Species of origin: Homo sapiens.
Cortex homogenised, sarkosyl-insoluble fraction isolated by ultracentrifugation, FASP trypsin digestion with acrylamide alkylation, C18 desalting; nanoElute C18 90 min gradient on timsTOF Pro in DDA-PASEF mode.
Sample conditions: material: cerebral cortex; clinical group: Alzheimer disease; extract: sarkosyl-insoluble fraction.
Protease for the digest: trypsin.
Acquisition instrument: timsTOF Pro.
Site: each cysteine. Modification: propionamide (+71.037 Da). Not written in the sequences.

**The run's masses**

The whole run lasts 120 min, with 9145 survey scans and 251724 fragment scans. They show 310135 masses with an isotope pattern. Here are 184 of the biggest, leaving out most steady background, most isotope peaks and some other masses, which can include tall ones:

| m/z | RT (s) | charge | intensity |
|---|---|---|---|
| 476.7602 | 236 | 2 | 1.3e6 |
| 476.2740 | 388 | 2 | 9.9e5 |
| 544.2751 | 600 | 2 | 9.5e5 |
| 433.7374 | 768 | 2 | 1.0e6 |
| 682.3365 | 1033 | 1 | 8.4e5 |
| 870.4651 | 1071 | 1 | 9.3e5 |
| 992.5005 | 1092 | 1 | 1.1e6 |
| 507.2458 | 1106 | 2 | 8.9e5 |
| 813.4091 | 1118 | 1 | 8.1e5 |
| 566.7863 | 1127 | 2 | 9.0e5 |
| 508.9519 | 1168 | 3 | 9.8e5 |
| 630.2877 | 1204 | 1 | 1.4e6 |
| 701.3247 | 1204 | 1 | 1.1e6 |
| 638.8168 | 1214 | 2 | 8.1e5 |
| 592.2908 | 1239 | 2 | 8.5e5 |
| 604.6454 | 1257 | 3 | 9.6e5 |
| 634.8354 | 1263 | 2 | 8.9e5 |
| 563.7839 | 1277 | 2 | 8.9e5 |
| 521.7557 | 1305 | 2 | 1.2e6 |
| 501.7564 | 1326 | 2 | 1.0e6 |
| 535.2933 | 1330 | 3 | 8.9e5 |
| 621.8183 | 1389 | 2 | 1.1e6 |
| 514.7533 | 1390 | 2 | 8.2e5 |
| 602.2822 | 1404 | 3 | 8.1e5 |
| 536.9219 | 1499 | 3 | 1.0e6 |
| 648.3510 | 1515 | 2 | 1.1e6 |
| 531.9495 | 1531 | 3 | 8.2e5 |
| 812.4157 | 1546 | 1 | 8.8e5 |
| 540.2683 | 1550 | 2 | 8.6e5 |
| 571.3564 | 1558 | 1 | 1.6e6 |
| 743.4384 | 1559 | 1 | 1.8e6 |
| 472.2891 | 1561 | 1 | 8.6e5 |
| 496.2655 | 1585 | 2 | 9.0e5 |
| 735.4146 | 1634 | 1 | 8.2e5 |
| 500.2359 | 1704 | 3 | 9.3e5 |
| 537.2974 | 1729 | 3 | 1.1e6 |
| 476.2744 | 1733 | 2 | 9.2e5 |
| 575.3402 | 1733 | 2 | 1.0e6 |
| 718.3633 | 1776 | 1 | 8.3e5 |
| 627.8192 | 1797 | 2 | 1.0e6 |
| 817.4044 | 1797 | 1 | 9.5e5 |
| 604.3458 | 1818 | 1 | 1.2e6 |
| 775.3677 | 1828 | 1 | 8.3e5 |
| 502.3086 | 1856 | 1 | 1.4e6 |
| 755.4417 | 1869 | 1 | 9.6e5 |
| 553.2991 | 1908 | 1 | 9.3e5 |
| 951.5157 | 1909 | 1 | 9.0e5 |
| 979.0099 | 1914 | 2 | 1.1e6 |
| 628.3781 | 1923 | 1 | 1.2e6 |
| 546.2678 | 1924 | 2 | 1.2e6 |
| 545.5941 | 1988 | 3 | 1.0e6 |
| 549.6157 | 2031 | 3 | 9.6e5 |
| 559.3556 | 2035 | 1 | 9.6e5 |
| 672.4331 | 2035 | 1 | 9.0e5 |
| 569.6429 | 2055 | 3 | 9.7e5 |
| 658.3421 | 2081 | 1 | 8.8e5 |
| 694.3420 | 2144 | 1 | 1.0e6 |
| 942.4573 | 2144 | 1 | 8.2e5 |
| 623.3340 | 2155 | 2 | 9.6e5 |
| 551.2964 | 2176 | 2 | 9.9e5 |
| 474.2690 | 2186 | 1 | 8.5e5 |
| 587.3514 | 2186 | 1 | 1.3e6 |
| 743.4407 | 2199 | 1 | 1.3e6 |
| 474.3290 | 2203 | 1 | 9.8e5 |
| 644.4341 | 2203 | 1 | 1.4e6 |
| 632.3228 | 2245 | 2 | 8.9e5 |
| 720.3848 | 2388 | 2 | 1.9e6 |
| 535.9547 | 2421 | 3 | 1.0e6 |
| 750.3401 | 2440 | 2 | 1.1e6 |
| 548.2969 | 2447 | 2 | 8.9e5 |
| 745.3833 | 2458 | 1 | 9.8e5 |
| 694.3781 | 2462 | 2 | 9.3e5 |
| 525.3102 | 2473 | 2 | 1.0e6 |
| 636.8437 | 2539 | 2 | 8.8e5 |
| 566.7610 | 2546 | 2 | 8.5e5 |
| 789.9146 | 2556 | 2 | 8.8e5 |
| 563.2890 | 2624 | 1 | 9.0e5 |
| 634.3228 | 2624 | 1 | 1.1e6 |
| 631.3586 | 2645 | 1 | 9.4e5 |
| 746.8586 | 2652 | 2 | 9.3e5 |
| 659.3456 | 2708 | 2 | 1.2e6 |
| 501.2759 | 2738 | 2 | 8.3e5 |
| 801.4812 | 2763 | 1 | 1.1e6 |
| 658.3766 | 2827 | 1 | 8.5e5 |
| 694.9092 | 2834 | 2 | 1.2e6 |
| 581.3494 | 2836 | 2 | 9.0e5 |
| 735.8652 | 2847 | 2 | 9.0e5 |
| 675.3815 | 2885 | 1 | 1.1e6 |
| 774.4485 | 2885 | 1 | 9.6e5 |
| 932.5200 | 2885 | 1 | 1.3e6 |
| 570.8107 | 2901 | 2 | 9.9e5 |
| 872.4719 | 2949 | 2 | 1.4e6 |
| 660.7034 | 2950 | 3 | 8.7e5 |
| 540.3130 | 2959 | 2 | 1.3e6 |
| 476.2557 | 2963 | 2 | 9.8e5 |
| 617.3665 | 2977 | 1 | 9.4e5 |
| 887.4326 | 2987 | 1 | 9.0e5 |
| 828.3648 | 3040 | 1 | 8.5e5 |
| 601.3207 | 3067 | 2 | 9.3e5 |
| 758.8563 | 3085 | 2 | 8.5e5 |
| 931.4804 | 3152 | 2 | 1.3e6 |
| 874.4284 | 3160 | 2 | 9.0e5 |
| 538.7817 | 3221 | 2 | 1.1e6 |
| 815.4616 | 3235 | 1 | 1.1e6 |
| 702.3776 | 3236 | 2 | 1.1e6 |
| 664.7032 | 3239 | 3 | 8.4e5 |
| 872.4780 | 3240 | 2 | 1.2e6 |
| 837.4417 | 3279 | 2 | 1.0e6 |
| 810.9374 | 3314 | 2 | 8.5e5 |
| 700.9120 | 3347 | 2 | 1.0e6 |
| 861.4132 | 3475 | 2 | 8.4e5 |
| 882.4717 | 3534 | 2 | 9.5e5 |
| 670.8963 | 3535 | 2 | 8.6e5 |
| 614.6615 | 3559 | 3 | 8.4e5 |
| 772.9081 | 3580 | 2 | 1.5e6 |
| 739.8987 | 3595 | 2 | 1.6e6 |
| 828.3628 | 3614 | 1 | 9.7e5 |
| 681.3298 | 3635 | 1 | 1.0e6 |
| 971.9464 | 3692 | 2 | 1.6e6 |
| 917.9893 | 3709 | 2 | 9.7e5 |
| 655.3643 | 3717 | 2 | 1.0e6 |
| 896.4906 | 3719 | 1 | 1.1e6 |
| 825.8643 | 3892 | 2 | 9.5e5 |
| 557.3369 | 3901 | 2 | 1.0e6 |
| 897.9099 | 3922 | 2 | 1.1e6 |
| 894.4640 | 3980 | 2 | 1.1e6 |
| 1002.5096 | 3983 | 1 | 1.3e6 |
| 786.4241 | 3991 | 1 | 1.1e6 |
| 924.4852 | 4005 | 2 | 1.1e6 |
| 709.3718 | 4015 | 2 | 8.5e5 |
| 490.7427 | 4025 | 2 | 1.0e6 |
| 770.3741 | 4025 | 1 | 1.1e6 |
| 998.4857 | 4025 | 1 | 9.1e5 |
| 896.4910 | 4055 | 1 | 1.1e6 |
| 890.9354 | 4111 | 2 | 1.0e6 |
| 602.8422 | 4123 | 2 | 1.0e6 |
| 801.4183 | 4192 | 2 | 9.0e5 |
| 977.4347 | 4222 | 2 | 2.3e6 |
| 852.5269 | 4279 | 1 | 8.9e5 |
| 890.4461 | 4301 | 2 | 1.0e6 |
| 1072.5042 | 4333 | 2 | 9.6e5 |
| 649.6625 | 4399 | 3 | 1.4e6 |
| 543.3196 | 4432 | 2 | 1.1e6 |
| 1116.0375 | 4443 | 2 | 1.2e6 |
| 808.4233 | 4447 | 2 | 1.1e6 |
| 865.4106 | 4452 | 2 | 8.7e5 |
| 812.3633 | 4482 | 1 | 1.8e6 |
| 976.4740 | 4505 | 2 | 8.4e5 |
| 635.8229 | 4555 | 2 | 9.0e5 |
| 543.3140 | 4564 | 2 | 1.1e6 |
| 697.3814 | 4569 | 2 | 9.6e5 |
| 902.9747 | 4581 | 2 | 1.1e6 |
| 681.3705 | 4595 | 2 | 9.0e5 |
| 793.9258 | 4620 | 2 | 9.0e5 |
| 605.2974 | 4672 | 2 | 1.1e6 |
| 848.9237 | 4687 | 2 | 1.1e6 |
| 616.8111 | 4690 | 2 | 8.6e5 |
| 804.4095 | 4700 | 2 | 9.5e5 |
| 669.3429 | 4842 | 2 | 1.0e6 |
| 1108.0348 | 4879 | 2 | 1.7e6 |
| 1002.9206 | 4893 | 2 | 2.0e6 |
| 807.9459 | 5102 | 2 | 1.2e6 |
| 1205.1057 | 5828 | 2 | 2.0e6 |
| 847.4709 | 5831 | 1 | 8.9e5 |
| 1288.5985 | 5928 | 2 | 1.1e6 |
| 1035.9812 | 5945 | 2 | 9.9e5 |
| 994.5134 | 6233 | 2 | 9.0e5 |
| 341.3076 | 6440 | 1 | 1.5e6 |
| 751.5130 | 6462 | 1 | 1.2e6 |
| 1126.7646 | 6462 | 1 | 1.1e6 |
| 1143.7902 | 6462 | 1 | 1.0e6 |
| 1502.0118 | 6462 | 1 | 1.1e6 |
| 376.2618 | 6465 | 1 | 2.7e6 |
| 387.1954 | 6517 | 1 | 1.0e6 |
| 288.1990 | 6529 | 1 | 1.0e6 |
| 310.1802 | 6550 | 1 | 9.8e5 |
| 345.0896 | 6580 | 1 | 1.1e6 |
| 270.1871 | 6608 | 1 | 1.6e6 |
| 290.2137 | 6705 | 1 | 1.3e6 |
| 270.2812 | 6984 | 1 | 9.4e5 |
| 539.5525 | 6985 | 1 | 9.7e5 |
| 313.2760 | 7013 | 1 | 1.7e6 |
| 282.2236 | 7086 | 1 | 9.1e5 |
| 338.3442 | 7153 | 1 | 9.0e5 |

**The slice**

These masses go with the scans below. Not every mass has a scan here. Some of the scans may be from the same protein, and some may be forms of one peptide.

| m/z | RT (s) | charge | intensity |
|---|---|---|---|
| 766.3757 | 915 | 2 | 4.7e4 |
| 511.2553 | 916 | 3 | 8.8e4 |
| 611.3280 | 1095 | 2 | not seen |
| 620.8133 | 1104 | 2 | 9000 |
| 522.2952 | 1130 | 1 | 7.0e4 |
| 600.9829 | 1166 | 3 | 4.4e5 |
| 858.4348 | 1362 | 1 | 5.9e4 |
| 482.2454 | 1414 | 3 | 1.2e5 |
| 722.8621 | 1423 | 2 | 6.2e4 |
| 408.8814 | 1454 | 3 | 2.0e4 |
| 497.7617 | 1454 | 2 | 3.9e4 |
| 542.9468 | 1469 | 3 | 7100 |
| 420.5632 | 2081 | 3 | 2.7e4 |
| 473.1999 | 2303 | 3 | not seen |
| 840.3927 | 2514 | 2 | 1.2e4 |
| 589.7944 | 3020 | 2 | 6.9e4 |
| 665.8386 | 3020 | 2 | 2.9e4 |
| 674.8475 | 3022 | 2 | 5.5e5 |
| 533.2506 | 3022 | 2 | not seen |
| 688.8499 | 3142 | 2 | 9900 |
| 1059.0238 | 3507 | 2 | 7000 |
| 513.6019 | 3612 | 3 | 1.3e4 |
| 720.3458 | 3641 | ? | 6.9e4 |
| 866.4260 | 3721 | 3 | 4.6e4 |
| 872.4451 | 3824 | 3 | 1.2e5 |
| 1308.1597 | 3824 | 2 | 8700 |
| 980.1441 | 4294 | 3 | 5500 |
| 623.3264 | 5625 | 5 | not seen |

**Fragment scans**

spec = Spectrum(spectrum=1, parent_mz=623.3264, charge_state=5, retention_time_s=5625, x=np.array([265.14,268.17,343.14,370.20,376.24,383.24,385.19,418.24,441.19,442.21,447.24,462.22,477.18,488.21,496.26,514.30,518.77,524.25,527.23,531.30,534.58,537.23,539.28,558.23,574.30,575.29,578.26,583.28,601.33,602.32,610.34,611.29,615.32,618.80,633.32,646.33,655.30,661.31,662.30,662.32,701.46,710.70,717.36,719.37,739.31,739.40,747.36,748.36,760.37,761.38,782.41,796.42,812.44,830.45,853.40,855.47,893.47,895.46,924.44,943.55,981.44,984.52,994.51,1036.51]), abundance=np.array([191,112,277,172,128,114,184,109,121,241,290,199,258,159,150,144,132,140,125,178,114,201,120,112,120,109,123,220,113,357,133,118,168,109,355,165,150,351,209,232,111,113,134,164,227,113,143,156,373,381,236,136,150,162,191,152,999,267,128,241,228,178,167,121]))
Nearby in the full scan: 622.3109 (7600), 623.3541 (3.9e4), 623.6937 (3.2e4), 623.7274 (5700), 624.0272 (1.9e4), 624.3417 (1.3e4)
Marked peaks: 343.14 -> PNM internal, 370.20 -> y6++, 385.19 -> CPI internal, 442.21 -> PNMV internal, 447.24 -> y8++, 462.22 -> b8++, 477.18 -> SDHH internal, 518.77 -> b9++, 524.25 -> b5, 531.30 -> y4, 537.23 -> PGHAC internal, 583.28 -> b10++, 602.32 -> y5, 661.31 -> b6, 662.32 -> b12++, 739.40 -> y6, 760.37 -> b7, 782.41 -> y14++, 796.42 -> y7, 830.45 -> b15-H2O++, 893.47 -> y8, 994.51 -> y9, 1036.51 -> b9
Possible identities:
1. ALSDHHVYLEGTLLKPNMVTPGHACPIK [99%]
Source protein: Fructose-bisphosphate aldolase C (ALDOC, P09972)

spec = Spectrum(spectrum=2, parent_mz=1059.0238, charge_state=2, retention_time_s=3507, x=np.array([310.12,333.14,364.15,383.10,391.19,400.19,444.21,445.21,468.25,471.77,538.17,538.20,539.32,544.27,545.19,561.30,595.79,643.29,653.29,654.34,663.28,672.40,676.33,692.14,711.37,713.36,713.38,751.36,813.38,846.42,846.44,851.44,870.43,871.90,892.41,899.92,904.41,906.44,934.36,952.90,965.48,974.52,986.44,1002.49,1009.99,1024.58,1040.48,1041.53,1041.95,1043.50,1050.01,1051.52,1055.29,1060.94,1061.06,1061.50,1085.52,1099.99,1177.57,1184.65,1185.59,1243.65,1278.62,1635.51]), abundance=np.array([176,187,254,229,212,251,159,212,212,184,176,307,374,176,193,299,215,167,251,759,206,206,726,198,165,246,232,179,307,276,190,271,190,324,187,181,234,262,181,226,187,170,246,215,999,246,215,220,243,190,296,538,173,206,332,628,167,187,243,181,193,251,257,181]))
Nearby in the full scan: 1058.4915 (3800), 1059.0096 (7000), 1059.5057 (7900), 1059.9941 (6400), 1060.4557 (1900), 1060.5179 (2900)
Marked peaks: 391.19 -> y3, 539.32 -> b6, 544.27 -> y5-NH3, 561.30 -> y5, 654.34 -> b7, 676.33 -> y6, 711.37 -> b8, 846.44 -> y8, 904.41 -> y18++, 1050.01 -> precursor-H2O++
Possible identities:
1. VPLAGTDGETTTQGLDGLSER [70%]
Source protein: Fructose-bisphosphate aldolase C (ALDOC, P09972), if the peptide is right

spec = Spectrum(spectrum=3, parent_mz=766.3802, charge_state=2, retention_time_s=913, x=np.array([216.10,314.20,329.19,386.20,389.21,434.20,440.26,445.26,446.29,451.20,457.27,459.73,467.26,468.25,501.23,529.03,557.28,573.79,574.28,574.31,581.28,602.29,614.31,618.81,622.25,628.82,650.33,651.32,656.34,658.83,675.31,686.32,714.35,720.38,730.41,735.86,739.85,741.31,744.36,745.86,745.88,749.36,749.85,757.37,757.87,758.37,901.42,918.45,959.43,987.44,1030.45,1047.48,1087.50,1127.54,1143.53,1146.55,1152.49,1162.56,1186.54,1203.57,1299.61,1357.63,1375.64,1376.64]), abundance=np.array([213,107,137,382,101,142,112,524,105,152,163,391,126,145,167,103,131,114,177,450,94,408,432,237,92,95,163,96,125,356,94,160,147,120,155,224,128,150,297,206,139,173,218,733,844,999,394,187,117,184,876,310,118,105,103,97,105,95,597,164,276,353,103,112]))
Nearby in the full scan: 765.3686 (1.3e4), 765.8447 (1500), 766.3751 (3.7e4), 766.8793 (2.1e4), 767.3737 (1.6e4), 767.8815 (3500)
Marked peaks: 216.10 -> b2, 314.20 -> y2-NH3, 386.20 -> b4, 445.26 -> y3, 451.20 -> y7-NH3++, 459.73 -> y7++, 467.26 -> b5-H2O, 468.25 -> b5-NH3, 557.28 -> y4-NH3, 574.31 -> y4, 602.29 -> y10++, 614.31 -> b6, 650.33 -> y11-NH3++, 658.83 -> y11++, 686.32 -> y5-NH3, 714.35 -> y12-NH3++, 757.37 -> precursor-H2O++, 757.87 -> precursor-NH3++, 758.37 -> precursor-NH3++ 13C, 901.42 -> y7-NH3, 918.45 -> y7, 1030.45 -> y8-NH3, 1047.48 -> y8, 1087.50 -> b10, 1146.55 -> y9, 1186.54 -> y10-NH3, 1203.57 -> y10, 1357.63 -> b12
Possible identities:
1. SQIGVENTEENRR [99%]
Source protein: Fructose-bisphosphate aldolase C (ALDOC, P09972)

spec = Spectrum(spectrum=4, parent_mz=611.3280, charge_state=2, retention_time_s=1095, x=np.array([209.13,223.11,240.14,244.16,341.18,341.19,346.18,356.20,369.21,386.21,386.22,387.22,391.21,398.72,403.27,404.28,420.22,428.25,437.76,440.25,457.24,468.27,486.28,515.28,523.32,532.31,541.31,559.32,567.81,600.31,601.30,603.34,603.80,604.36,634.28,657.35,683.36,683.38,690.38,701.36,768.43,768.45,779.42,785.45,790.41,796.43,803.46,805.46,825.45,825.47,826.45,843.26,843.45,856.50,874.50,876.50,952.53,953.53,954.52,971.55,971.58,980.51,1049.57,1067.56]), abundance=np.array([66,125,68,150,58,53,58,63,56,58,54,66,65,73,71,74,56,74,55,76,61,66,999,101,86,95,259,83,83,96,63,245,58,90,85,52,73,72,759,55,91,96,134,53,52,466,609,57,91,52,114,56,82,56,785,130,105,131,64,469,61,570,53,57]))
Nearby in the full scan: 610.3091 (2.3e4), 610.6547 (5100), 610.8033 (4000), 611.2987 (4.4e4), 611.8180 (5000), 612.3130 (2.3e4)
Marked peaks: 223.11 -> a2, 369.21 -> PALS internal, 403.27 -> y3, 437.76 -> y8++, 440.25 -> PALSA internal, 457.24 -> AEQK internal, 486.28 -> y9++, 515.28 -> y4-NH3, 532.31 -> y4, 567.81 -> y10++, 601.30 -> b6-H2O, 603.34 -> y5, 690.38 -> y6, 785.45 -> y7-H2O, 803.46 -> y7, 856.50 -> y8-H2O, 874.50 -> y8, 953.53 -> y9-H2O, 954.52 -> y9-NH3, 971.55 -> y9
Possible identities:
1. SYPALSAEQKK [99%]
Source protein: Fructose-bisphosphate aldolase C (ALDOC, P09972)

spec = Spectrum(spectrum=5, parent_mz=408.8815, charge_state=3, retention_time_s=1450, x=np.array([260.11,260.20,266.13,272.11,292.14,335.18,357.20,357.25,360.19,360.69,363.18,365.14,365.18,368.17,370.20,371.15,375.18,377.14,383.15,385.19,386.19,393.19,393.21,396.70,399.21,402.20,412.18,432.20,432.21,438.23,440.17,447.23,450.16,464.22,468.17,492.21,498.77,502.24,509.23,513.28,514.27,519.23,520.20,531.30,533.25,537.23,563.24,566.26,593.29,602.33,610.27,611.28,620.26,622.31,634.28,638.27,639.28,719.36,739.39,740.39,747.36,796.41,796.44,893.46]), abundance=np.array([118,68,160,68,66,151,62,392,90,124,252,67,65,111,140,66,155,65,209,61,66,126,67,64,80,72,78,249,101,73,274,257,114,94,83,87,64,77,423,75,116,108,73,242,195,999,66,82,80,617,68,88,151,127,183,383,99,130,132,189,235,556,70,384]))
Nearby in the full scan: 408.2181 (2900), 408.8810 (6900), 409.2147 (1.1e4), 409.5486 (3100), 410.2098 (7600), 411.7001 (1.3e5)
Against scan 1, this peptide measures about 1887.97 Da lighter. The peaks in common include scan 1's y4, y5, y6, y6++, y7, y8 and y8++.
Marked peaks: 260.20 -> y2, 266.13 -> GHA internal, 292.14 -> PGH internal, 357.25 -> y3, 363.18 -> PGHA internal, 370.20 -> y6++, 383.15 -> HAC internal, 385.19 -> CPI internal, 393.19 -> TPGH internal, 440.17 -> GHAC internal, 447.23 -> y8++, 514.27 -> y4-NH3, 531.30 -> y4, 537.23 -> PGHAC internal, 602.33 -> y5, 634.28 -> PGHACP internal, 739.39 -> y6, 796.41 -> y7, 893.46 -> y8
Possible identities:
1. MVTPGHACPIK [99%]
Source protein: Fructose-bisphosphate aldolase C (ALDOC, P09972)

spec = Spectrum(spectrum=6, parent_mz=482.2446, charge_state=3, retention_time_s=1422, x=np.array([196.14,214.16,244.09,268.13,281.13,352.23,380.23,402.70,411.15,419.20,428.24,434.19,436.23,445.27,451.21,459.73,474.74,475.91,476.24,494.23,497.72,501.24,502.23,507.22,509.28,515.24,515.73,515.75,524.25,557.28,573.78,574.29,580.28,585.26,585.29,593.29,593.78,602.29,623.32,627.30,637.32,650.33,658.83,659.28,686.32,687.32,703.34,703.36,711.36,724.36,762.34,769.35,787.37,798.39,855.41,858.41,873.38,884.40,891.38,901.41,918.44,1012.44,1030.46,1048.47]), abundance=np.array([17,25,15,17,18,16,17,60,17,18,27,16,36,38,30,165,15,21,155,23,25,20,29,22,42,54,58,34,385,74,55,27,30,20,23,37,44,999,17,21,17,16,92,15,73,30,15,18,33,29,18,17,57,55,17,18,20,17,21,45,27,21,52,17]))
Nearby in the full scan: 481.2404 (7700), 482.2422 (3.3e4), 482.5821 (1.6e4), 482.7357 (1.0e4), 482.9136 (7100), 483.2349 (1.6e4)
Compared with scan 3, the neutral mass is about 87.03 Da lighter. Shared peaks include that scan's y3, y7, y7++, y10++ and y11++.
Marked peaks: 214.16 -> a2, 244.09 -> EN internal, 380.23 -> b4-H2O, 402.70 -> y6++, 428.24 -> y3-NH3, 445.27 -> y3, 451.21 -> y7-NH3++, 459.73 -> y7++, 476.24 -> precursor-H2O+++, 509.28 -> b5-H2O, 515.24 -> y8-H2O++, 515.73 -> y8-NH3++, 524.25 -> y8++, 557.28 -> y4-NH3, 573.78 -> y9++, 593.29 -> y10-H2O++, 593.78 -> y10-NH3++, 602.29 -> y10++, 623.32 -> b6-H2O, 627.30 -> b11-NH3++, 650.33 -> y11-NH3++, 658.83 -> y11++, 686.32 -> y5-NH3, 703.34 -> y5, 724.36 -> b7-H2O, 787.37 -> y6-NH3, 901.41 -> y7-NH3, 918.44 -> y7, 1030.46 -> y8-NH3
Possible identities:
1. QIGVENTEENRR [99%]
Source protein: Fructose-bisphosphate aldolase C (ALDOC, P09972)

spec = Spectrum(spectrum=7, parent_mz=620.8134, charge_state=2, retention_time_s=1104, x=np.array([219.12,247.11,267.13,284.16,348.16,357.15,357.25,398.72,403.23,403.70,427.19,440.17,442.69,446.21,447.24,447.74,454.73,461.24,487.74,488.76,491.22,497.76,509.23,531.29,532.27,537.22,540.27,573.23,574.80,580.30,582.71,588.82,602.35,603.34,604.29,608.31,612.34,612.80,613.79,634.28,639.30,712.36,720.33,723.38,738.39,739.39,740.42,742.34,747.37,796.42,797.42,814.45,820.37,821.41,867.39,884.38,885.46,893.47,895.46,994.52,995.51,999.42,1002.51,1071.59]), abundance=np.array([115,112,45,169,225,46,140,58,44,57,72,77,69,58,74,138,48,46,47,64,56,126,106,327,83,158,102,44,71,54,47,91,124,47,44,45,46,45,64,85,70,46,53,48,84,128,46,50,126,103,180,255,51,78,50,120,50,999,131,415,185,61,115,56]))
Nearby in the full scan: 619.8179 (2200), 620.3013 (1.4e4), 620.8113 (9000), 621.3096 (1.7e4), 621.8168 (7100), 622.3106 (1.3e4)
Relative to scan 5, this peptide measures about 15.99 Da heavier. Recurring here: scan 5's y3, y4, y5, y6, y7, y8 and y8++.
Marked peaks: 219.12 -> a2, 247.11 -> b2, 284.16 -> b3-CH4SO, 348.16 -> b3, 357.25 -> y3, 427.19 -> b4-H2O, 440.17 -> GHAC internal, 442.69 -> b8++, 447.24 -> y8++, 488.76 -> y9-H2O++, 491.22 -> b9++, 497.76 -> y9++, 531.29 -> y4, 537.22 -> PGHAC internal, 588.82 -> precursor-CH4SO++, 602.35 -> y5, 634.28 -> PGHACP internal, 639.30 -> b6, 739.39 -> y6, 796.42 -> y7, 884.38 -> b8, 893.47 -> y8, 994.52 -> y9
Possible identities:
1. M[Oxidation]VTPGHACPIK [99%]
Source protein: Fructose-bisphosphate aldolase C (ALDOC, P09972)

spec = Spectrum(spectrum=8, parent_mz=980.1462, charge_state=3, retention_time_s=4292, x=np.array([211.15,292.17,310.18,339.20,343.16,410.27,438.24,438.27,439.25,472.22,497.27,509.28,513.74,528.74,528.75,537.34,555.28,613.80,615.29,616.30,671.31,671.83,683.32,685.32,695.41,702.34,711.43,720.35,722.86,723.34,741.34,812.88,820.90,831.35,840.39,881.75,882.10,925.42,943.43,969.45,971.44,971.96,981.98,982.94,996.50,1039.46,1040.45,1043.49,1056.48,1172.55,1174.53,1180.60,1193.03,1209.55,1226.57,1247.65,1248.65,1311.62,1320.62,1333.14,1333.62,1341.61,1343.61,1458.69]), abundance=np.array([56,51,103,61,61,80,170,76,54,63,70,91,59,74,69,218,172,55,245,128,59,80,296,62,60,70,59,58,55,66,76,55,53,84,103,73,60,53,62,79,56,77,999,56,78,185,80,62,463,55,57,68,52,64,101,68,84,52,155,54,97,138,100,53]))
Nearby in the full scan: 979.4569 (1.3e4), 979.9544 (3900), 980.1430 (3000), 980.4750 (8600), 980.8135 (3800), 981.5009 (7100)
Marked peaks: 310.18 -> y2, 343.16 -> GLDG internal, 438.24 -> y3, 509.28 -> y4, 528.74 -> y8++, 537.34 -> b6, 555.28 -> PLAGTD internal, 613.80 -> y10++, 671.31 -> y11++, 683.32 -> y5, 695.41 -> b8, 840.39 -> y6, 969.45 -> y7, 971.96 -> y17++, 996.50 -> b11, 1039.46 -> y8-NH3, 1056.48 -> y8, 1180.60 -> b13-H2O, 1193.03 -> y22-NH3++, 1209.55 -> y10-NH3, 1226.57 -> y10, 1333.14 -> y25-H2O++, 1333.62 -> y25-NH3++, 1341.61 -> y11
Possible identities:
1. GVVPLAGTDGETTTQGLDGLSER[Deamidated]CAQYK [40%]
Source protein: Fructose-bisphosphate aldolase C (ALDOC, P09972), if the peptide is right

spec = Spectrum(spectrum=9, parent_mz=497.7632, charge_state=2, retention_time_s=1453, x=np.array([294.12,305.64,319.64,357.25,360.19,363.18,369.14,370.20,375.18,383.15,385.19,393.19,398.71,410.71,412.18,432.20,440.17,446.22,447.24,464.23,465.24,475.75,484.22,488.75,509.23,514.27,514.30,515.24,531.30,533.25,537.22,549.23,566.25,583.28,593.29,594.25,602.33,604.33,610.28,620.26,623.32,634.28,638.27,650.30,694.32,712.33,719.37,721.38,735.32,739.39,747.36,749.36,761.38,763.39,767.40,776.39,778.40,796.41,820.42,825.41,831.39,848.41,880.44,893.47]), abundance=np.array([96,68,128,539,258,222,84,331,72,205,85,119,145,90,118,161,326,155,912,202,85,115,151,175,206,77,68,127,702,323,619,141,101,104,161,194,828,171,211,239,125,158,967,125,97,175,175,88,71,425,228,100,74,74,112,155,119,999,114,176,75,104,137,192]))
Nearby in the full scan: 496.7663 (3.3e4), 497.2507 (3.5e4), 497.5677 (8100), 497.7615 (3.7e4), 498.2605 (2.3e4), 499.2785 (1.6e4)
Against scan 5, this peptide measures about 230.11 Da lighter. The two peak together, so the shorter may have broken off the longer in the ion source. The peaks in common include scan 5's y3, y4, y5, y6, y6++, y7, y8 and y8++.
Marked peaks: 319.64 -> b6++, 357.25 -> y3, 363.18 -> PGHA internal, 370.20 -> y6++, 375.18 -> b4-H2O, 383.15 -> HAC internal, 385.19 -> CPI internal, 393.19 -> b4, 398.71 -> y7++, 440.17 -> GHAC internal, 446.22 -> b5-H2O, 447.24 -> y8++, 464.23 -> b5, 488.75 -> precursor-H2O++, 514.27 -> y4-NH3, 531.30 -> y4, 537.22 -> PGHAC internal, 602.33 -> y5, 610.28 -> a6, 620.26 -> b6-H2O, 634.28 -> PGHACP internal, 638.27 -> b6, 735.32 -> b7, 739.39 -> y6, 796.41 -> y7, 820.42 -> a8, 848.41 -> b8, 893.47 -> y8
Possible identities:
1. TPGHACPIK [99%]
Source protein: Fructose-bisphosphate aldolase C (ALDOC, P09972)

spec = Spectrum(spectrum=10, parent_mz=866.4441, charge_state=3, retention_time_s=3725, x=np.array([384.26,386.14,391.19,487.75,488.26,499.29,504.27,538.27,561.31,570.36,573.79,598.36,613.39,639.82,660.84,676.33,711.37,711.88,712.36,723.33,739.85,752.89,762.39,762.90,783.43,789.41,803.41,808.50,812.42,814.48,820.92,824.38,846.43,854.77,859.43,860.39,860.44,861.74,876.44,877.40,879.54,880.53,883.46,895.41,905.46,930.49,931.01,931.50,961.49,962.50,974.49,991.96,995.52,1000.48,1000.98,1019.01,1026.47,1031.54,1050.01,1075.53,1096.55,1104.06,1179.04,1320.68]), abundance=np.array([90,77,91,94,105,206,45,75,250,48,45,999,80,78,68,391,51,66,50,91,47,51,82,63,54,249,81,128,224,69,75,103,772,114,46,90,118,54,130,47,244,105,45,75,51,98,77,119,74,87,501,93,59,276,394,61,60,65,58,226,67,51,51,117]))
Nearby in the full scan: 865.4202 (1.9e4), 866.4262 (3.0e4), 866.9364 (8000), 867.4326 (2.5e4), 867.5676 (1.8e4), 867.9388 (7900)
Marked peaks: 391.19 -> y3, 487.75 -> y9++, 499.29 -> b5, 504.27 -> y4, 538.27 -> y10++, 561.31 -> y5, 570.36 -> a6, 598.36 -> b6, 660.84 -> b14++, 676.33 -> y6, 711.37 -> b15++, 711.88 -> b15++ 13C, 723.33 -> y14-H2O++, 752.89 -> b16-H2O++, 789.41 -> y7, 803.41 -> b17-H2O++, 808.50 -> b8, 812.42 -> b17++, 846.43 -> y8, 860.44 -> precursor-H2O+++, 876.44 -> b18++, 879.54 -> b9, 895.41 -> y18++, 961.49 -> b20++, 974.49 -> y9, 991.96 -> y20-NH3++, 1000.48 -> y20++, 1000.98 -> y20++ 13C, 1019.01 -> b21++, 1050.01 -> y21++, 1075.53 -> y10, 1104.06 -> b23++, 1320.68 -> b14
Possible identities:
1. VDKGVVPLAGT[Dehydrated]DGETTTQGLDGLSER [40%]
2. VDKGVVPLAGTD[Dehydrated]GETTTQGLDGLSER [25%]
3. VDKGVVPLAGTDGE[Dehydrated]TTTQGLDGLSER [20%]
Same sequence; the site is what is uncertain.
Source protein: Fructose-bisphosphate aldolase C (ALDOC, P09972)

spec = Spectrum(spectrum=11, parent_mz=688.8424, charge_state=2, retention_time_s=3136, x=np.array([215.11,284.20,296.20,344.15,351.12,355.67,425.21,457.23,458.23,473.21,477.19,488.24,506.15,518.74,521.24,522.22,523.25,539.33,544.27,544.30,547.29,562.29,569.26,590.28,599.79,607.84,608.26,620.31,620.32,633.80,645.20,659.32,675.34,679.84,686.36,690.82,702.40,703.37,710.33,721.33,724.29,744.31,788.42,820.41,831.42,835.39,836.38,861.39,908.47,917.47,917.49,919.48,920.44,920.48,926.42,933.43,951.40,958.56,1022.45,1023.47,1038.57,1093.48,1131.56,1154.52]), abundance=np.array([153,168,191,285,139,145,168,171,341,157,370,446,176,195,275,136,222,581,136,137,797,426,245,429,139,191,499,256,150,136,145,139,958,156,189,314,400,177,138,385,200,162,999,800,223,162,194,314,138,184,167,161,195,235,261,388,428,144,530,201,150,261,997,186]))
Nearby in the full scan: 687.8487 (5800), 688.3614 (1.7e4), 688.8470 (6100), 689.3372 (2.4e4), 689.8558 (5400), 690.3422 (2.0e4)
Marked peaks: 284.20 -> b3, 521.24 -> y5, 620.31 -> y6, 679.84 -> precursor-H2O++, 836.38 -> y8, 951.40 -> y9, 1022.45 -> y10, 1093.48 -> y11
Possible identities:
1. GILAADESVGS[Formyl]MAK [35%]
Source protein: Fructose-bisphosphate aldolase C (ALDOC, P09972), if the peptide is right

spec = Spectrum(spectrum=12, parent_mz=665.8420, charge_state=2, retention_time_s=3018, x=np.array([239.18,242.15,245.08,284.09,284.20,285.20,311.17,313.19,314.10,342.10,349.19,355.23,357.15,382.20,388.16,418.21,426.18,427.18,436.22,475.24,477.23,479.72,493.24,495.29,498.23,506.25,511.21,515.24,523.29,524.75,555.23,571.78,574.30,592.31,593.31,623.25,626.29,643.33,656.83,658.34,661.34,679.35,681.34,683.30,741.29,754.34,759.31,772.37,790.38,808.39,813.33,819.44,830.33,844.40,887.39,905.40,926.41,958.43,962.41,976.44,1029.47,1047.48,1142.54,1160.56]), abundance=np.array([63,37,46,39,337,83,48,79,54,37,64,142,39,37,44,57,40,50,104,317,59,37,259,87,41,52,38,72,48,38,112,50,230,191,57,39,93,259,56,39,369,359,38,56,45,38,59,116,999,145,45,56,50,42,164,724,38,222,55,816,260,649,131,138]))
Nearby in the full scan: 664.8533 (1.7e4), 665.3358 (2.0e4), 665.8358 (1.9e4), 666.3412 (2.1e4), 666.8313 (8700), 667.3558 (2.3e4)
Marked peaks: 245.08 -> DE internal, 284.20 -> b3, 349.19 -> y3, 355.23 -> b4, 418.21 -> y4-H2O, 436.22 -> y4, 475.24 -> y5-H2O, 479.72 -> y10-H2O++, 493.24 -> y5, 515.24 -> y11-H2O++, 523.29 -> b6-H2O, 571.78 -> y12-H2O++, 574.30 -> y6-H2O, 592.31 -> y6, 643.33 -> y7-H2O, 656.83 -> precursor-H2O++, 661.34 -> y7, 772.37 -> y8-H2O, 790.38 -> y8, 887.39 -> y9-H2O, 905.40 -> y9, 958.43 -> y10-H2O, 976.44 -> y10, 1029.47 -> y11-H2O, 1047.48 -> y11, 1142.54 -> y12-H2O, 1160.56 -> y12
Possible identities:
1. GILAADES[Dehydrated]VGSMAK [45%]
2. GILAADE[Dehydrated]SVGSMAK [20%]
3. GILAAD[Dehydrated]ESVGSMAK [15%]
Same sequence; the site is what is uncertain.
Source protein: Fructose-bisphosphate aldolase C (ALDOC, P09972)

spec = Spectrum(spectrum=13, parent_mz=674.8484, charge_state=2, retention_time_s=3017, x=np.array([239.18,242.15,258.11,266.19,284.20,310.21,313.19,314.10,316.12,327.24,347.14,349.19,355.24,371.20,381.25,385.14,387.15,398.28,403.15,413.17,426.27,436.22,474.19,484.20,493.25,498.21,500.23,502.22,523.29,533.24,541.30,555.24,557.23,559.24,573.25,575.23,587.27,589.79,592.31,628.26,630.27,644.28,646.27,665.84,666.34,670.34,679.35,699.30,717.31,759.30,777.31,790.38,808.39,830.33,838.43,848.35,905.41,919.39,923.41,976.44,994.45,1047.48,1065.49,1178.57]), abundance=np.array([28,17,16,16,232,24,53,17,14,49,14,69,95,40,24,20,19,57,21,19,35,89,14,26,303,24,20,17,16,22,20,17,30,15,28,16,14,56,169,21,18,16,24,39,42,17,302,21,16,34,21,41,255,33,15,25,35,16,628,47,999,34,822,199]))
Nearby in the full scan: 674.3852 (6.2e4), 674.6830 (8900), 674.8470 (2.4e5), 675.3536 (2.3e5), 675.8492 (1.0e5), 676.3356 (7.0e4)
Marked peaks: 258.11 -> AAD internal, 266.19 -> b3-H2O, 284.20 -> b3, 316.12 -> ADE internal, 327.24 -> a4, 347.14 -> GSMA internal, 349.19 -> y3, 355.24 -> b4, 371.20 -> LAAD internal, 387.15 -> AADE internal, 398.28 -> a5, 403.15 -> ADES internal, 426.27 -> b5, 436.22 -> y4, 493.25 -> y5, 523.29 -> b6-H2O, 533.24 -> y11++, 541.30 -> b6, 589.79 -> y12++, 592.31 -> y6, 665.84 -> precursor-H2O++, 666.34 -> precursor-H2O++ 13C, 670.34 -> b7, 679.35 -> y7, 790.38 -> y8-H2O, 808.39 -> y8, 838.43 -> b9-H2O, 905.41 -> y9-H2O, 923.41 -> y9, 976.44 -> y10-H2O, 994.45 -> y10, 1047.48 -> y11-H2O, 1065.49 -> y11, 1178.57 -> y12
Possible identities:
1. GILAADESVGSMAK [99%]
Source protein: Fructose-bisphosphate aldolase C (ALDOC, P09972)

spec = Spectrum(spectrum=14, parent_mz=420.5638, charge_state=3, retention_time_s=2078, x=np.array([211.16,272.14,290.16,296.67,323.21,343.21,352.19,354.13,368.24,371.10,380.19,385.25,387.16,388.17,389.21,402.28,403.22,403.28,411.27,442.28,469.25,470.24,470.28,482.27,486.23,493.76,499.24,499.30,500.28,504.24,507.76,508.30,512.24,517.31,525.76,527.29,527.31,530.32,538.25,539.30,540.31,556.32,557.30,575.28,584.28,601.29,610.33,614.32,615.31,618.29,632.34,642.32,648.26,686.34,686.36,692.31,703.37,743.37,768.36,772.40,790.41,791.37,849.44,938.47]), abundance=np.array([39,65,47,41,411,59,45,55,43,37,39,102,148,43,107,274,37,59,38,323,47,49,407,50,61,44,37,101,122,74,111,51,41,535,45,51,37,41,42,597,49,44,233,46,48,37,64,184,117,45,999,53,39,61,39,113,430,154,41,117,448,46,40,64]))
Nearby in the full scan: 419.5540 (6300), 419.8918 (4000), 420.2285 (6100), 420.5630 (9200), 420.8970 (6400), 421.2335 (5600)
Marked peaks: nothing assigned
Possible identities: none found

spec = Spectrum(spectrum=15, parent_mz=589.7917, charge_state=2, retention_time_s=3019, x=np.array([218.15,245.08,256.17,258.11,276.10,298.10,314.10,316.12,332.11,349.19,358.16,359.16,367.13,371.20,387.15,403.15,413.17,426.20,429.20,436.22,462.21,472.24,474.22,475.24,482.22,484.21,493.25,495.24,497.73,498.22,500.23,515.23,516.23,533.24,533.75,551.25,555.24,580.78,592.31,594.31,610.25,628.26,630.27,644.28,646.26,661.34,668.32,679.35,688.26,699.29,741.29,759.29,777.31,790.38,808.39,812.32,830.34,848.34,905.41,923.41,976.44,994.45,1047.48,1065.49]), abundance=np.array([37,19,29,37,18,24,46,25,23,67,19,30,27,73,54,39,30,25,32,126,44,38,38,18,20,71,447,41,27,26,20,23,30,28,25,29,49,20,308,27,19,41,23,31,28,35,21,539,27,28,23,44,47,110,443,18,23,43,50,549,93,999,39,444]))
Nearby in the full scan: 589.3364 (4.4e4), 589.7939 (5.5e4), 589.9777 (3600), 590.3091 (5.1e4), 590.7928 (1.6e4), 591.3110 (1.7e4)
Compared with scan 13, this peptide measures about 170.11 Da lighter. The two peak together, so the shorter may have broken off the longer in the ion source. Shared peaks include that scan's y5, y6, y7, y8, y9, y10, y11 and y11++. Shifted by that mass: scan 13's b6 to 371.20 (b4 here), b7 to 500.23 (b5 here).
Marked peaks: 218.15 -> y2, 245.08 -> DE internal, 256.17 -> b3, 258.11 -> AAD internal, 276.10 -> GSM internal, 314.10 -> DES-H2O internal, 332.11 -> DES internal, 349.19 -> y3, 371.20 -> b4, 387.15 -> AADE internal, 403.15 -> ADES internal, 436.22 -> y4, 462.21 -> y9++, 475.24 -> y5-H2O, 482.22 -> b5-H2O, 493.25 -> y5, 497.73 -> y10++, 500.23 -> b5, 533.24 -> y11++, 580.78 -> precursor-H2O++, 592.31 -> y6, 661.34 -> y7-H2O, 668.32 -> b7-H2O, 679.35 -> y7, 790.38 -> y8-H2O, 808.39 -> y8, 905.41 -> y9-H2O, 923.41 -> y9, 976.44 -> y10-H2O, 994.45 -> y10, 1047.48 -> y11-H2O, 1065.49 -> y11
Possible identities:
1. LAADESVGSMAK [99%]
Source protein: Fructose-bisphosphate aldolase C (ALDOC, P09972)

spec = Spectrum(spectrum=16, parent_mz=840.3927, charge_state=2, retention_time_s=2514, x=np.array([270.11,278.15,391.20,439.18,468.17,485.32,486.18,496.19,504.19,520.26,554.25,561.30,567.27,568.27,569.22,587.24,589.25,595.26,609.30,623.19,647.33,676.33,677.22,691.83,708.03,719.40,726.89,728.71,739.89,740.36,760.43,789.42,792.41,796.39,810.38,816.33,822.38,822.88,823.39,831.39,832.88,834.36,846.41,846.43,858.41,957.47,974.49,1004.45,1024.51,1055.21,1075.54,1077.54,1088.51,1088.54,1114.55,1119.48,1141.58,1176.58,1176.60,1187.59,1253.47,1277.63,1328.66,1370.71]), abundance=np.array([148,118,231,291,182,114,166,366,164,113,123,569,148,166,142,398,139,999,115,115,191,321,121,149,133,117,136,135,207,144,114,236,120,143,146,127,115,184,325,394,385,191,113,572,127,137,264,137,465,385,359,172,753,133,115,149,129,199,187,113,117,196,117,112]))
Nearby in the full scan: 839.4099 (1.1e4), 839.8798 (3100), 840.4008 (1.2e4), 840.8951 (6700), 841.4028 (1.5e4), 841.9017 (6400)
Marked peaks: 391.20 -> y3, 486.18 -> b5-H2O, 504.19 -> b5, 561.30 -> y5, 587.24 -> b6-H2O, 676.33 -> y6, 789.42 -> y7, 816.33 -> b8-H2O, 831.39 -> precursor-H2O++, 846.43 -> y8, 957.47 -> y9-NH3, 974.49 -> y9, 1004.45 -> b10, 1075.54 -> y10, 1119.48 -> b11, 1176.58 -> y11, 1277.63 -> y12
Possible identities:
1. TDGETTTQGLDGLSER [99%]
Source protein: Fructose-bisphosphate aldolase C (ALDOC, P09972)

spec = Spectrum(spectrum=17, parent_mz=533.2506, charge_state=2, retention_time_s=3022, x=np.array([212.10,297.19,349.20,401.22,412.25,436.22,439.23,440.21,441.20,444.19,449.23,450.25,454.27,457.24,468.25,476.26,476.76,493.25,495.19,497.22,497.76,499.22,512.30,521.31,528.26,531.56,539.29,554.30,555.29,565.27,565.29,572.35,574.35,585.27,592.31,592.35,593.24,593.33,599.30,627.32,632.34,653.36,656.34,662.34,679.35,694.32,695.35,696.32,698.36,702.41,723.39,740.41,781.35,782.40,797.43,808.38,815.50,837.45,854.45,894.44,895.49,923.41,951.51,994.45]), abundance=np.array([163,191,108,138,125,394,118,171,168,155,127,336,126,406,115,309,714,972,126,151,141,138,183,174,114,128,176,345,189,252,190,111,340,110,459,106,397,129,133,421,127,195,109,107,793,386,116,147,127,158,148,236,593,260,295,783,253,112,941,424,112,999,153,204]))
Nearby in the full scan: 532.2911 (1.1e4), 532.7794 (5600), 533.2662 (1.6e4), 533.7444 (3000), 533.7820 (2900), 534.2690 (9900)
Relative to scan 15, the neutral mass is about 113.08 Da lighter. Recurring here: that scan's y3, y4, y5, y6, y7, y8, y9 and y10.
Marked peaks: 349.20 -> y3, 436.22 -> y4, 493.25 -> y5, 592.31 -> y6, 679.35 -> y7, 808.38 -> y8, 923.41 -> y9, 994.45 -> y10
Possible identities:
1. AADESVGSMAK [99%]
Source protein: Fructose-bisphosphate aldolase C (ALDOC, P09972)

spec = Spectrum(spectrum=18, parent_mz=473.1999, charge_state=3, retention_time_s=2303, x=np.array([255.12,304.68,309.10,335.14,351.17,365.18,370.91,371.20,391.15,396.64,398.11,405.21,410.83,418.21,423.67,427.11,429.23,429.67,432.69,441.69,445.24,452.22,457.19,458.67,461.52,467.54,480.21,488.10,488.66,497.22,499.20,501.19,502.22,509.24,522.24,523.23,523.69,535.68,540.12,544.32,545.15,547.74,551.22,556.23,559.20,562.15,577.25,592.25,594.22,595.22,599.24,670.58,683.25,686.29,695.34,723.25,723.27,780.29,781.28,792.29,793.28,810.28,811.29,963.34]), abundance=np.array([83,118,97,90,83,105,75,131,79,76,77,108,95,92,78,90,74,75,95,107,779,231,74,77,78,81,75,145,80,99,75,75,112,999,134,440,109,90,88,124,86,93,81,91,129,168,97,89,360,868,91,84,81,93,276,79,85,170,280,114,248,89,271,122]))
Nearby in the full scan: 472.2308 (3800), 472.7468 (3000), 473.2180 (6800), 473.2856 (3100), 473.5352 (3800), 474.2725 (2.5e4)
Marked peaks: 255.12 -> y5++, 365.18 -> y3, 445.24 -> y5-CH4SO, 452.22 -> y4, 509.24 -> y5, 594.22 -> b6, 695.34 -> y7, 723.25 -> b7, 792.29 -> b8-H2O, 810.28 -> b8
Possible identities:
1. GILAADESVGSM[Oxidation]AK + an iron(III) ion in place of three protons (+52.911 Da) (site open) [40%]
Source protein: Fructose-bisphosphate aldolase C (ALDOC, P09972), if the peptide is right

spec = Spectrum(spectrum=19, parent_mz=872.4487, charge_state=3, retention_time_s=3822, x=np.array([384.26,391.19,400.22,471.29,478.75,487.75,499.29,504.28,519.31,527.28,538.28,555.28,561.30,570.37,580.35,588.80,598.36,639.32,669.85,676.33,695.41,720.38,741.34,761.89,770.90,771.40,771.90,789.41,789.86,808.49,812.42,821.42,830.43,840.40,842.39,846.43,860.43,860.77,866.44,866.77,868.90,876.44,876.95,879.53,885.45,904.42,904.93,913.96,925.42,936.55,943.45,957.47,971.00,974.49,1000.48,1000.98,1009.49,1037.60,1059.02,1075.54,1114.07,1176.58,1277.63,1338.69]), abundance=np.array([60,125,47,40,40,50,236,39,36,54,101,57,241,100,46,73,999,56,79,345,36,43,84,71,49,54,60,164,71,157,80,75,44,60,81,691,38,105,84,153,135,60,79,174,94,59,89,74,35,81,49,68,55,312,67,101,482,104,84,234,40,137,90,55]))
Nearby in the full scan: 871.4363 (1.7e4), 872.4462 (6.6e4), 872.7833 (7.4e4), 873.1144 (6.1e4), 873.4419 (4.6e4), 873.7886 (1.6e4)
Compared with scan 16, the neutral mass is about 935.55 Da heavier. Shared peaks include scan 16's y5, y6, y7, y8, y9, y10, y11 and y12.
Marked peaks: 384.26 -> KGVV internal, 391.19 -> y3, 400.22 -> b4, 471.29 -> a5, 478.75 -> y9-H2O++, 487.75 -> y9++, 499.29 -> b5, 504.28 -> y4, 519.31 -> b11++, 538.28 -> y10++, 555.28 -> PLAGTD internal, 561.30 -> y5, 570.37 -> a6, 580.35 -> b6-H2O, 588.80 -> y11++, 598.36 -> b6, 639.32 -> y12++, 669.85 -> b14++, 676.33 -> y6, 695.41 -> b7, 720.38 -> b15++, 761.89 -> b16-H2O++, 770.90 -> b16++, 771.40 -> y7-H2O, 789.41 -> y7, 789.86 -> y15++, 808.49 -> b8, 812.42 -> b17-H2O++, 821.42 -> b17++, 840.40 -> y16++, 846.43 -> y8, 866.44 -> precursor-H2O+++, 866.77 -> precursor-NH3+++, 868.90 -> y17++, 876.44 -> b18-H2O++, 876.95 -> b18-NH3++, 879.53 -> b9, 885.45 -> b18++, 904.42 -> y18++, 904.93 -> y18++ 13C, 913.96 -> b19++, 936.55 -> b10, 957.47 -> y9-NH3, 974.49 -> y9, 1000.48 -> y20-H2O++, 1000.98 -> y20-NH3++, 1009.49 -> y20++, 1037.60 -> b11, 1059.02 -> y21++, 1075.54 -> y10, 1176.58 -> y11, 1277.63 -> y12, 1338.69 -> b14
Possible identities:
1. VDKGVVPLAGTDGETTTQGLDGLSER [99%]
Source protein: Fructose-bisphosphate aldolase C (ALDOC, P09972)

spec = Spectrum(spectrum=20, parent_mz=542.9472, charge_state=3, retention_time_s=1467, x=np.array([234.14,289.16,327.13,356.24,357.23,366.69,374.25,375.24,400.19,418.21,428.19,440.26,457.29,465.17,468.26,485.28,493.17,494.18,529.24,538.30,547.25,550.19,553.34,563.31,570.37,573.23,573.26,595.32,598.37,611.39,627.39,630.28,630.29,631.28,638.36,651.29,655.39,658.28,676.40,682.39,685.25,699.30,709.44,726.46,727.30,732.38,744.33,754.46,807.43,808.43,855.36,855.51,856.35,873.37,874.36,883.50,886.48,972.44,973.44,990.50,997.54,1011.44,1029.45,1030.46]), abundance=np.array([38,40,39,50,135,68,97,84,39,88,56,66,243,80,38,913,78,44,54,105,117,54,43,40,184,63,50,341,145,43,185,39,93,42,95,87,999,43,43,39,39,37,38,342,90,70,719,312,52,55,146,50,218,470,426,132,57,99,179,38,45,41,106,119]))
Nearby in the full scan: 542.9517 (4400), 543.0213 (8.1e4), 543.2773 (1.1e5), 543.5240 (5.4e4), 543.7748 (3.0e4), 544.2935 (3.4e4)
Marked peaks: 234.14 -> b4-H2O++, 289.16 -> y2, 327.13 -> ENT[Dehydrated] internal, 357.23 -> b3, 400.19 -> y3-H2O, 418.21 -> y3, 428.19 -> y7-H2O++, 457.29 -> a4, 468.26 -> b4-NH3, 485.28 -> b4, 529.24 -> y4-H2O, 547.25 -> y4, 570.37 -> a5, 598.37 -> b5, 627.39 -> a6, 630.29 -> y5, 638.36 -> b6-NH3, 655.39 -> b6, 726.46 -> a7, 727.30 -> y6-NH3, 744.33 -> y6, 754.46 -> b7, 855.36 -> y7-H2O, 855.51 -> a8, 856.35 -> y7-NH3, 873.37 -> y7, 883.50 -> b8, 972.44 -> y8, 997.54 -> b9, 1011.44 -> y9-H2O, 1029.45 -> y9, 1030.46 -> y9 13C
Possible identities:
1. RLSQIGVENT[Dehydrated]EENR [85%]
Source protein: Fructose-bisphosphate aldolase C (ALDOC, P09972)

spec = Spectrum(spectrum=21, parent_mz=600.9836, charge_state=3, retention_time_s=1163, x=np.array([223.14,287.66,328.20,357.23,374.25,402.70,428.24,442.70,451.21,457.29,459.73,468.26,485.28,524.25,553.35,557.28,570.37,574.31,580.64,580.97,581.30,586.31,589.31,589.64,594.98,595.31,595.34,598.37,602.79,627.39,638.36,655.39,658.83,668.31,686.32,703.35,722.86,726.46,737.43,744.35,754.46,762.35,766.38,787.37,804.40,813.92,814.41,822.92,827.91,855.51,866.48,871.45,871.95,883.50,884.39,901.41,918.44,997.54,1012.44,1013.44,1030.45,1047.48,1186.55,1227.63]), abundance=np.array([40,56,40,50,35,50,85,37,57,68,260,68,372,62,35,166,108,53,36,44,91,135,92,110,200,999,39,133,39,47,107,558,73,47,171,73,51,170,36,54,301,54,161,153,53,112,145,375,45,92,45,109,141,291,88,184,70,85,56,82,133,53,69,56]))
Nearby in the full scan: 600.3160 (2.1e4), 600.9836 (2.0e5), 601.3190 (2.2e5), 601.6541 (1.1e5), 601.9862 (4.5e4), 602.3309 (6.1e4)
Against scan 3, this peptide measures about 269.18 Da heavier. Recurring here: that scan's y4, y7, y7++, y8 and y11++. Shifted by that mass: that scan's b2 to 485.28 (b4 here), b4 to 655.39 (b6 here), b6 to 883.50 (b8 here).
Marked peaks: 223.14 -> y3++, 287.66 -> y4++, 328.20 -> b6++, 357.23 -> b3, 402.70 -> y6++, 428.24 -> y3-NH3, 451.21 -> y7-NH3++, 457.29 -> a4, 459.73 -> y7++, 468.26 -> b4-NH3, 485.28 -> b4, 524.25 -> y8++, 557.28 -> y4-NH3, 570.37 -> a5, 574.31 -> y4, 594.98 -> precursor-H2O+++, 595.31 -> precursor-NH3+++, 598.37 -> b5, 627.39 -> a6, 638.36 -> b6-NH3, 655.39 -> b6, 658.83 -> y11++, 686.32 -> y5-NH3, 703.35 -> y5, 722.86 -> y12++, 726.46 -> a7, 737.43 -> b7-NH3, 754.46 -> b7, 766.38 -> y13++, 787.37 -> y6-NH3, 804.40 -> y6, 813.92 -> b14++, 814.41 -> y14-NH3++, 822.92 -> y14++, 855.51 -> a8, 866.48 -> b8-NH3, 883.50 -> b8, 901.41 -> y7-NH3, 918.44 -> y7, 997.54 -> b9, 1030.45 -> y8-NH3, 1047.48 -> y8, 1186.55 -> y10-NH3, 1227.63 -> b11
Possible identities:
1. RLSQIGVENTEENRR [99%]
Source protein: Fructose-bisphosphate aldolase C (ALDOC, P09972)

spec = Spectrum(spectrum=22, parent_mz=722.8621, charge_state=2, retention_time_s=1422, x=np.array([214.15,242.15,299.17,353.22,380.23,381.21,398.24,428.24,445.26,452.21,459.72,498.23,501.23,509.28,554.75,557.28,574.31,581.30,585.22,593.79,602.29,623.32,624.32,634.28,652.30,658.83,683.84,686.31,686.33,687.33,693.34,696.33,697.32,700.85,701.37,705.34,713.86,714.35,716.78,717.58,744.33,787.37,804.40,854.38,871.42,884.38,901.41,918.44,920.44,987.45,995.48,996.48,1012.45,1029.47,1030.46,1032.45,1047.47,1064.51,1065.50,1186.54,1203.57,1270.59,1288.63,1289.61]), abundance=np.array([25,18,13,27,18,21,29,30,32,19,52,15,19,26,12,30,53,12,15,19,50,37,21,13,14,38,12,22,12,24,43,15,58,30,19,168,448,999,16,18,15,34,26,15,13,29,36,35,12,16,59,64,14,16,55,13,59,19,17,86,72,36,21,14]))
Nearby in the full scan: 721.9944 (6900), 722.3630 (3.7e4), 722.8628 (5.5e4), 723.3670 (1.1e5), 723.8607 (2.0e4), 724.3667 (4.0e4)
Same neutral mass as scan 6, at another charge and at about the same time. Recurring here: that scan's y3, y7, y7++, y10++ and y11++.
Marked peaks: 214.15 -> a2, 242.15 -> b2, 299.17 -> b3, 380.23 -> b4-H2O, 381.21 -> b4-NH3, 398.24 -> b4, 428.24 -> y3-NH3, 445.26 -> y3, 459.72 -> y7++, 509.28 -> b5-H2O, 557.28 -> y4-NH3, 574.31 -> y4, 602.29 -> y10++, 623.32 -> b6-H2O, 658.83 -> y11++, 686.31 -> y5-NH3, 713.86 -> precursor-H2O++, 714.35 -> precursor-NH3++, 787.37 -> y6-NH3, 804.40 -> y6, 854.38 -> b8-NH3, 871.42 -> b8, 901.41 -> y7-NH3, 918.44 -> y7, 1029.47 -> y8-H2O, 1030.46 -> y8-NH3, 1047.47 -> y8, 1186.54 -> y10-NH3, 1203.57 -> y10, 1270.59 -> b11
Possible identities:
1. QIGVENTEENRR [99%]
Source protein: Fructose-bisphosphate aldolase C (ALDOC, P09972)

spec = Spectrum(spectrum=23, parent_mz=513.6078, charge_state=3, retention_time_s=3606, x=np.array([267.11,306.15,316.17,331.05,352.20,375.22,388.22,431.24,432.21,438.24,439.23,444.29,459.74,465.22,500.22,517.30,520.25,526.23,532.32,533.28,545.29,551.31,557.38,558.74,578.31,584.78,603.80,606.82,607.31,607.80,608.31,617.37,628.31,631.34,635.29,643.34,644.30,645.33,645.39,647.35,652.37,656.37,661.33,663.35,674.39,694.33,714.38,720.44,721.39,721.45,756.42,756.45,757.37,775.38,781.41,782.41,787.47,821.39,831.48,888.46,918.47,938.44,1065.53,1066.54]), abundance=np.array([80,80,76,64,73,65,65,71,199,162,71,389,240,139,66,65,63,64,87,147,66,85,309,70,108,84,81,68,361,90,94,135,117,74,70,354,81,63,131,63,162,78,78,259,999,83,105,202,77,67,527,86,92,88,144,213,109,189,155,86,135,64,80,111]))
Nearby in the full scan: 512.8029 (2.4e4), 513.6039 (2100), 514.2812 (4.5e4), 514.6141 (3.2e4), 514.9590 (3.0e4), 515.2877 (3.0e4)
Marked peaks: 438.24 -> y3, 459.74 -> y7++, 533.28 -> y8++, 606.82 -> y9++, 652.37 -> y5, 663.35 -> y10++, 781.41 -> y6, 918.47 -> y7, 1065.53 -> y8
Possible identities:
1. GGVIFFHETLYQK [99%]
Source protein: Fructose-bisphosphate aldolase C (ALDOC, P09972)

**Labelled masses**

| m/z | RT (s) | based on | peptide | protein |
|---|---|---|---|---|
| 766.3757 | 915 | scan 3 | SQIGVENTEENRR | ALDOC |
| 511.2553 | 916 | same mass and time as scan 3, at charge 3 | SQIGVENTEENRR | ALDOC |
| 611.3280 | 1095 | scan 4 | SYPALSAEQKK | ALDOC |
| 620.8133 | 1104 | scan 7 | M[Oxidation]VTPGHACPIK | ALDOC |
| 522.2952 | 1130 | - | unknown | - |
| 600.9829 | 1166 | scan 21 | RLSQIGVENTEENRR | ALDOC |
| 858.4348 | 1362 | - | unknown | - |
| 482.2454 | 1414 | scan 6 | QIGVENTEENRR | ALDOC |
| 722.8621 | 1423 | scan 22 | QIGVENTEENRR | ALDOC |
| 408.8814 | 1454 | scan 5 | MVTPGHACPIK | ALDOC |
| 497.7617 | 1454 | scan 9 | TPGHACPIK | ALDOC |
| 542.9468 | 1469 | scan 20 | RLSQIGVENT[Dehydrated]EENR | ALDOC |
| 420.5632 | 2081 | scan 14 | unknown | - |
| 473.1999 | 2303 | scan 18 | GILAADESVGSM[Oxidation]AK and an iron(III) ion in place of three protons (+52.911 Da), position not fixed by the fragments (only a guess) | ALDOC, if the peptide is right |
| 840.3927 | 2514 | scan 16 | TDGETTTQGLDGLSER | ALDOC |
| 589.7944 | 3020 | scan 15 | LAADESVGSMAK | ALDOC |
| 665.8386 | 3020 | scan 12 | GILAADES[Dehydrated]VGSMAK (site uncertain) | ALDOC |
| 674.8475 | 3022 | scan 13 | GILAADESVGSMAK | ALDOC |
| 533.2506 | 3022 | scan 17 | AADESVGSMAK | ALDOC |
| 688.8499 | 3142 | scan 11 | GILAADESVGS[Formyl]MAK (only a guess) | ALDOC, if the peptide is right |
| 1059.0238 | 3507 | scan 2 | VPLAGTDGETTTQGLDGLSER (uncertain) | ALDOC, if the peptide is right |
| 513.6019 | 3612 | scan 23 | GGVIFFHETLYQK | ALDOC |
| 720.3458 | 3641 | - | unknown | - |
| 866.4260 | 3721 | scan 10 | VDKGVVPLAGT[Dehydrated]DGETTTQGLDGLSER (site uncertain) | ALDOC |
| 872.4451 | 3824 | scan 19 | VDKGVVPLAGTDGETTTQGLDGLSER | ALDOC |
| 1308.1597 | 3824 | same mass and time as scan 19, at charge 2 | VDKGVVPLAGTDGETTTQGLDGLSER | ALDOC |
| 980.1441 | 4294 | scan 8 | GVVPLAGTDGETTTQGLDGLSER[Deamidated]CAQYK (only a guess) | ALDOC, if the peptide is right |
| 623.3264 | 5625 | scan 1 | ALSDHHVYLEGTLLKPNMVTPGHACPIK | ALDOC |

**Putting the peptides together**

- Scans 1, 3, 4, 5, 6, 7, 9, 10, 12, 13, 15, 16, 17, 19, 20, 21, 22 and 23: 14 peptides of Fructose-bisphosphate aldolase C (ALDOC, P09972). These scans cover residues 4-14, 29-57, 75-87, 109-134 and 216-243 of its 364 residues. Scans 2, 8, 11 and 18 may belong here too.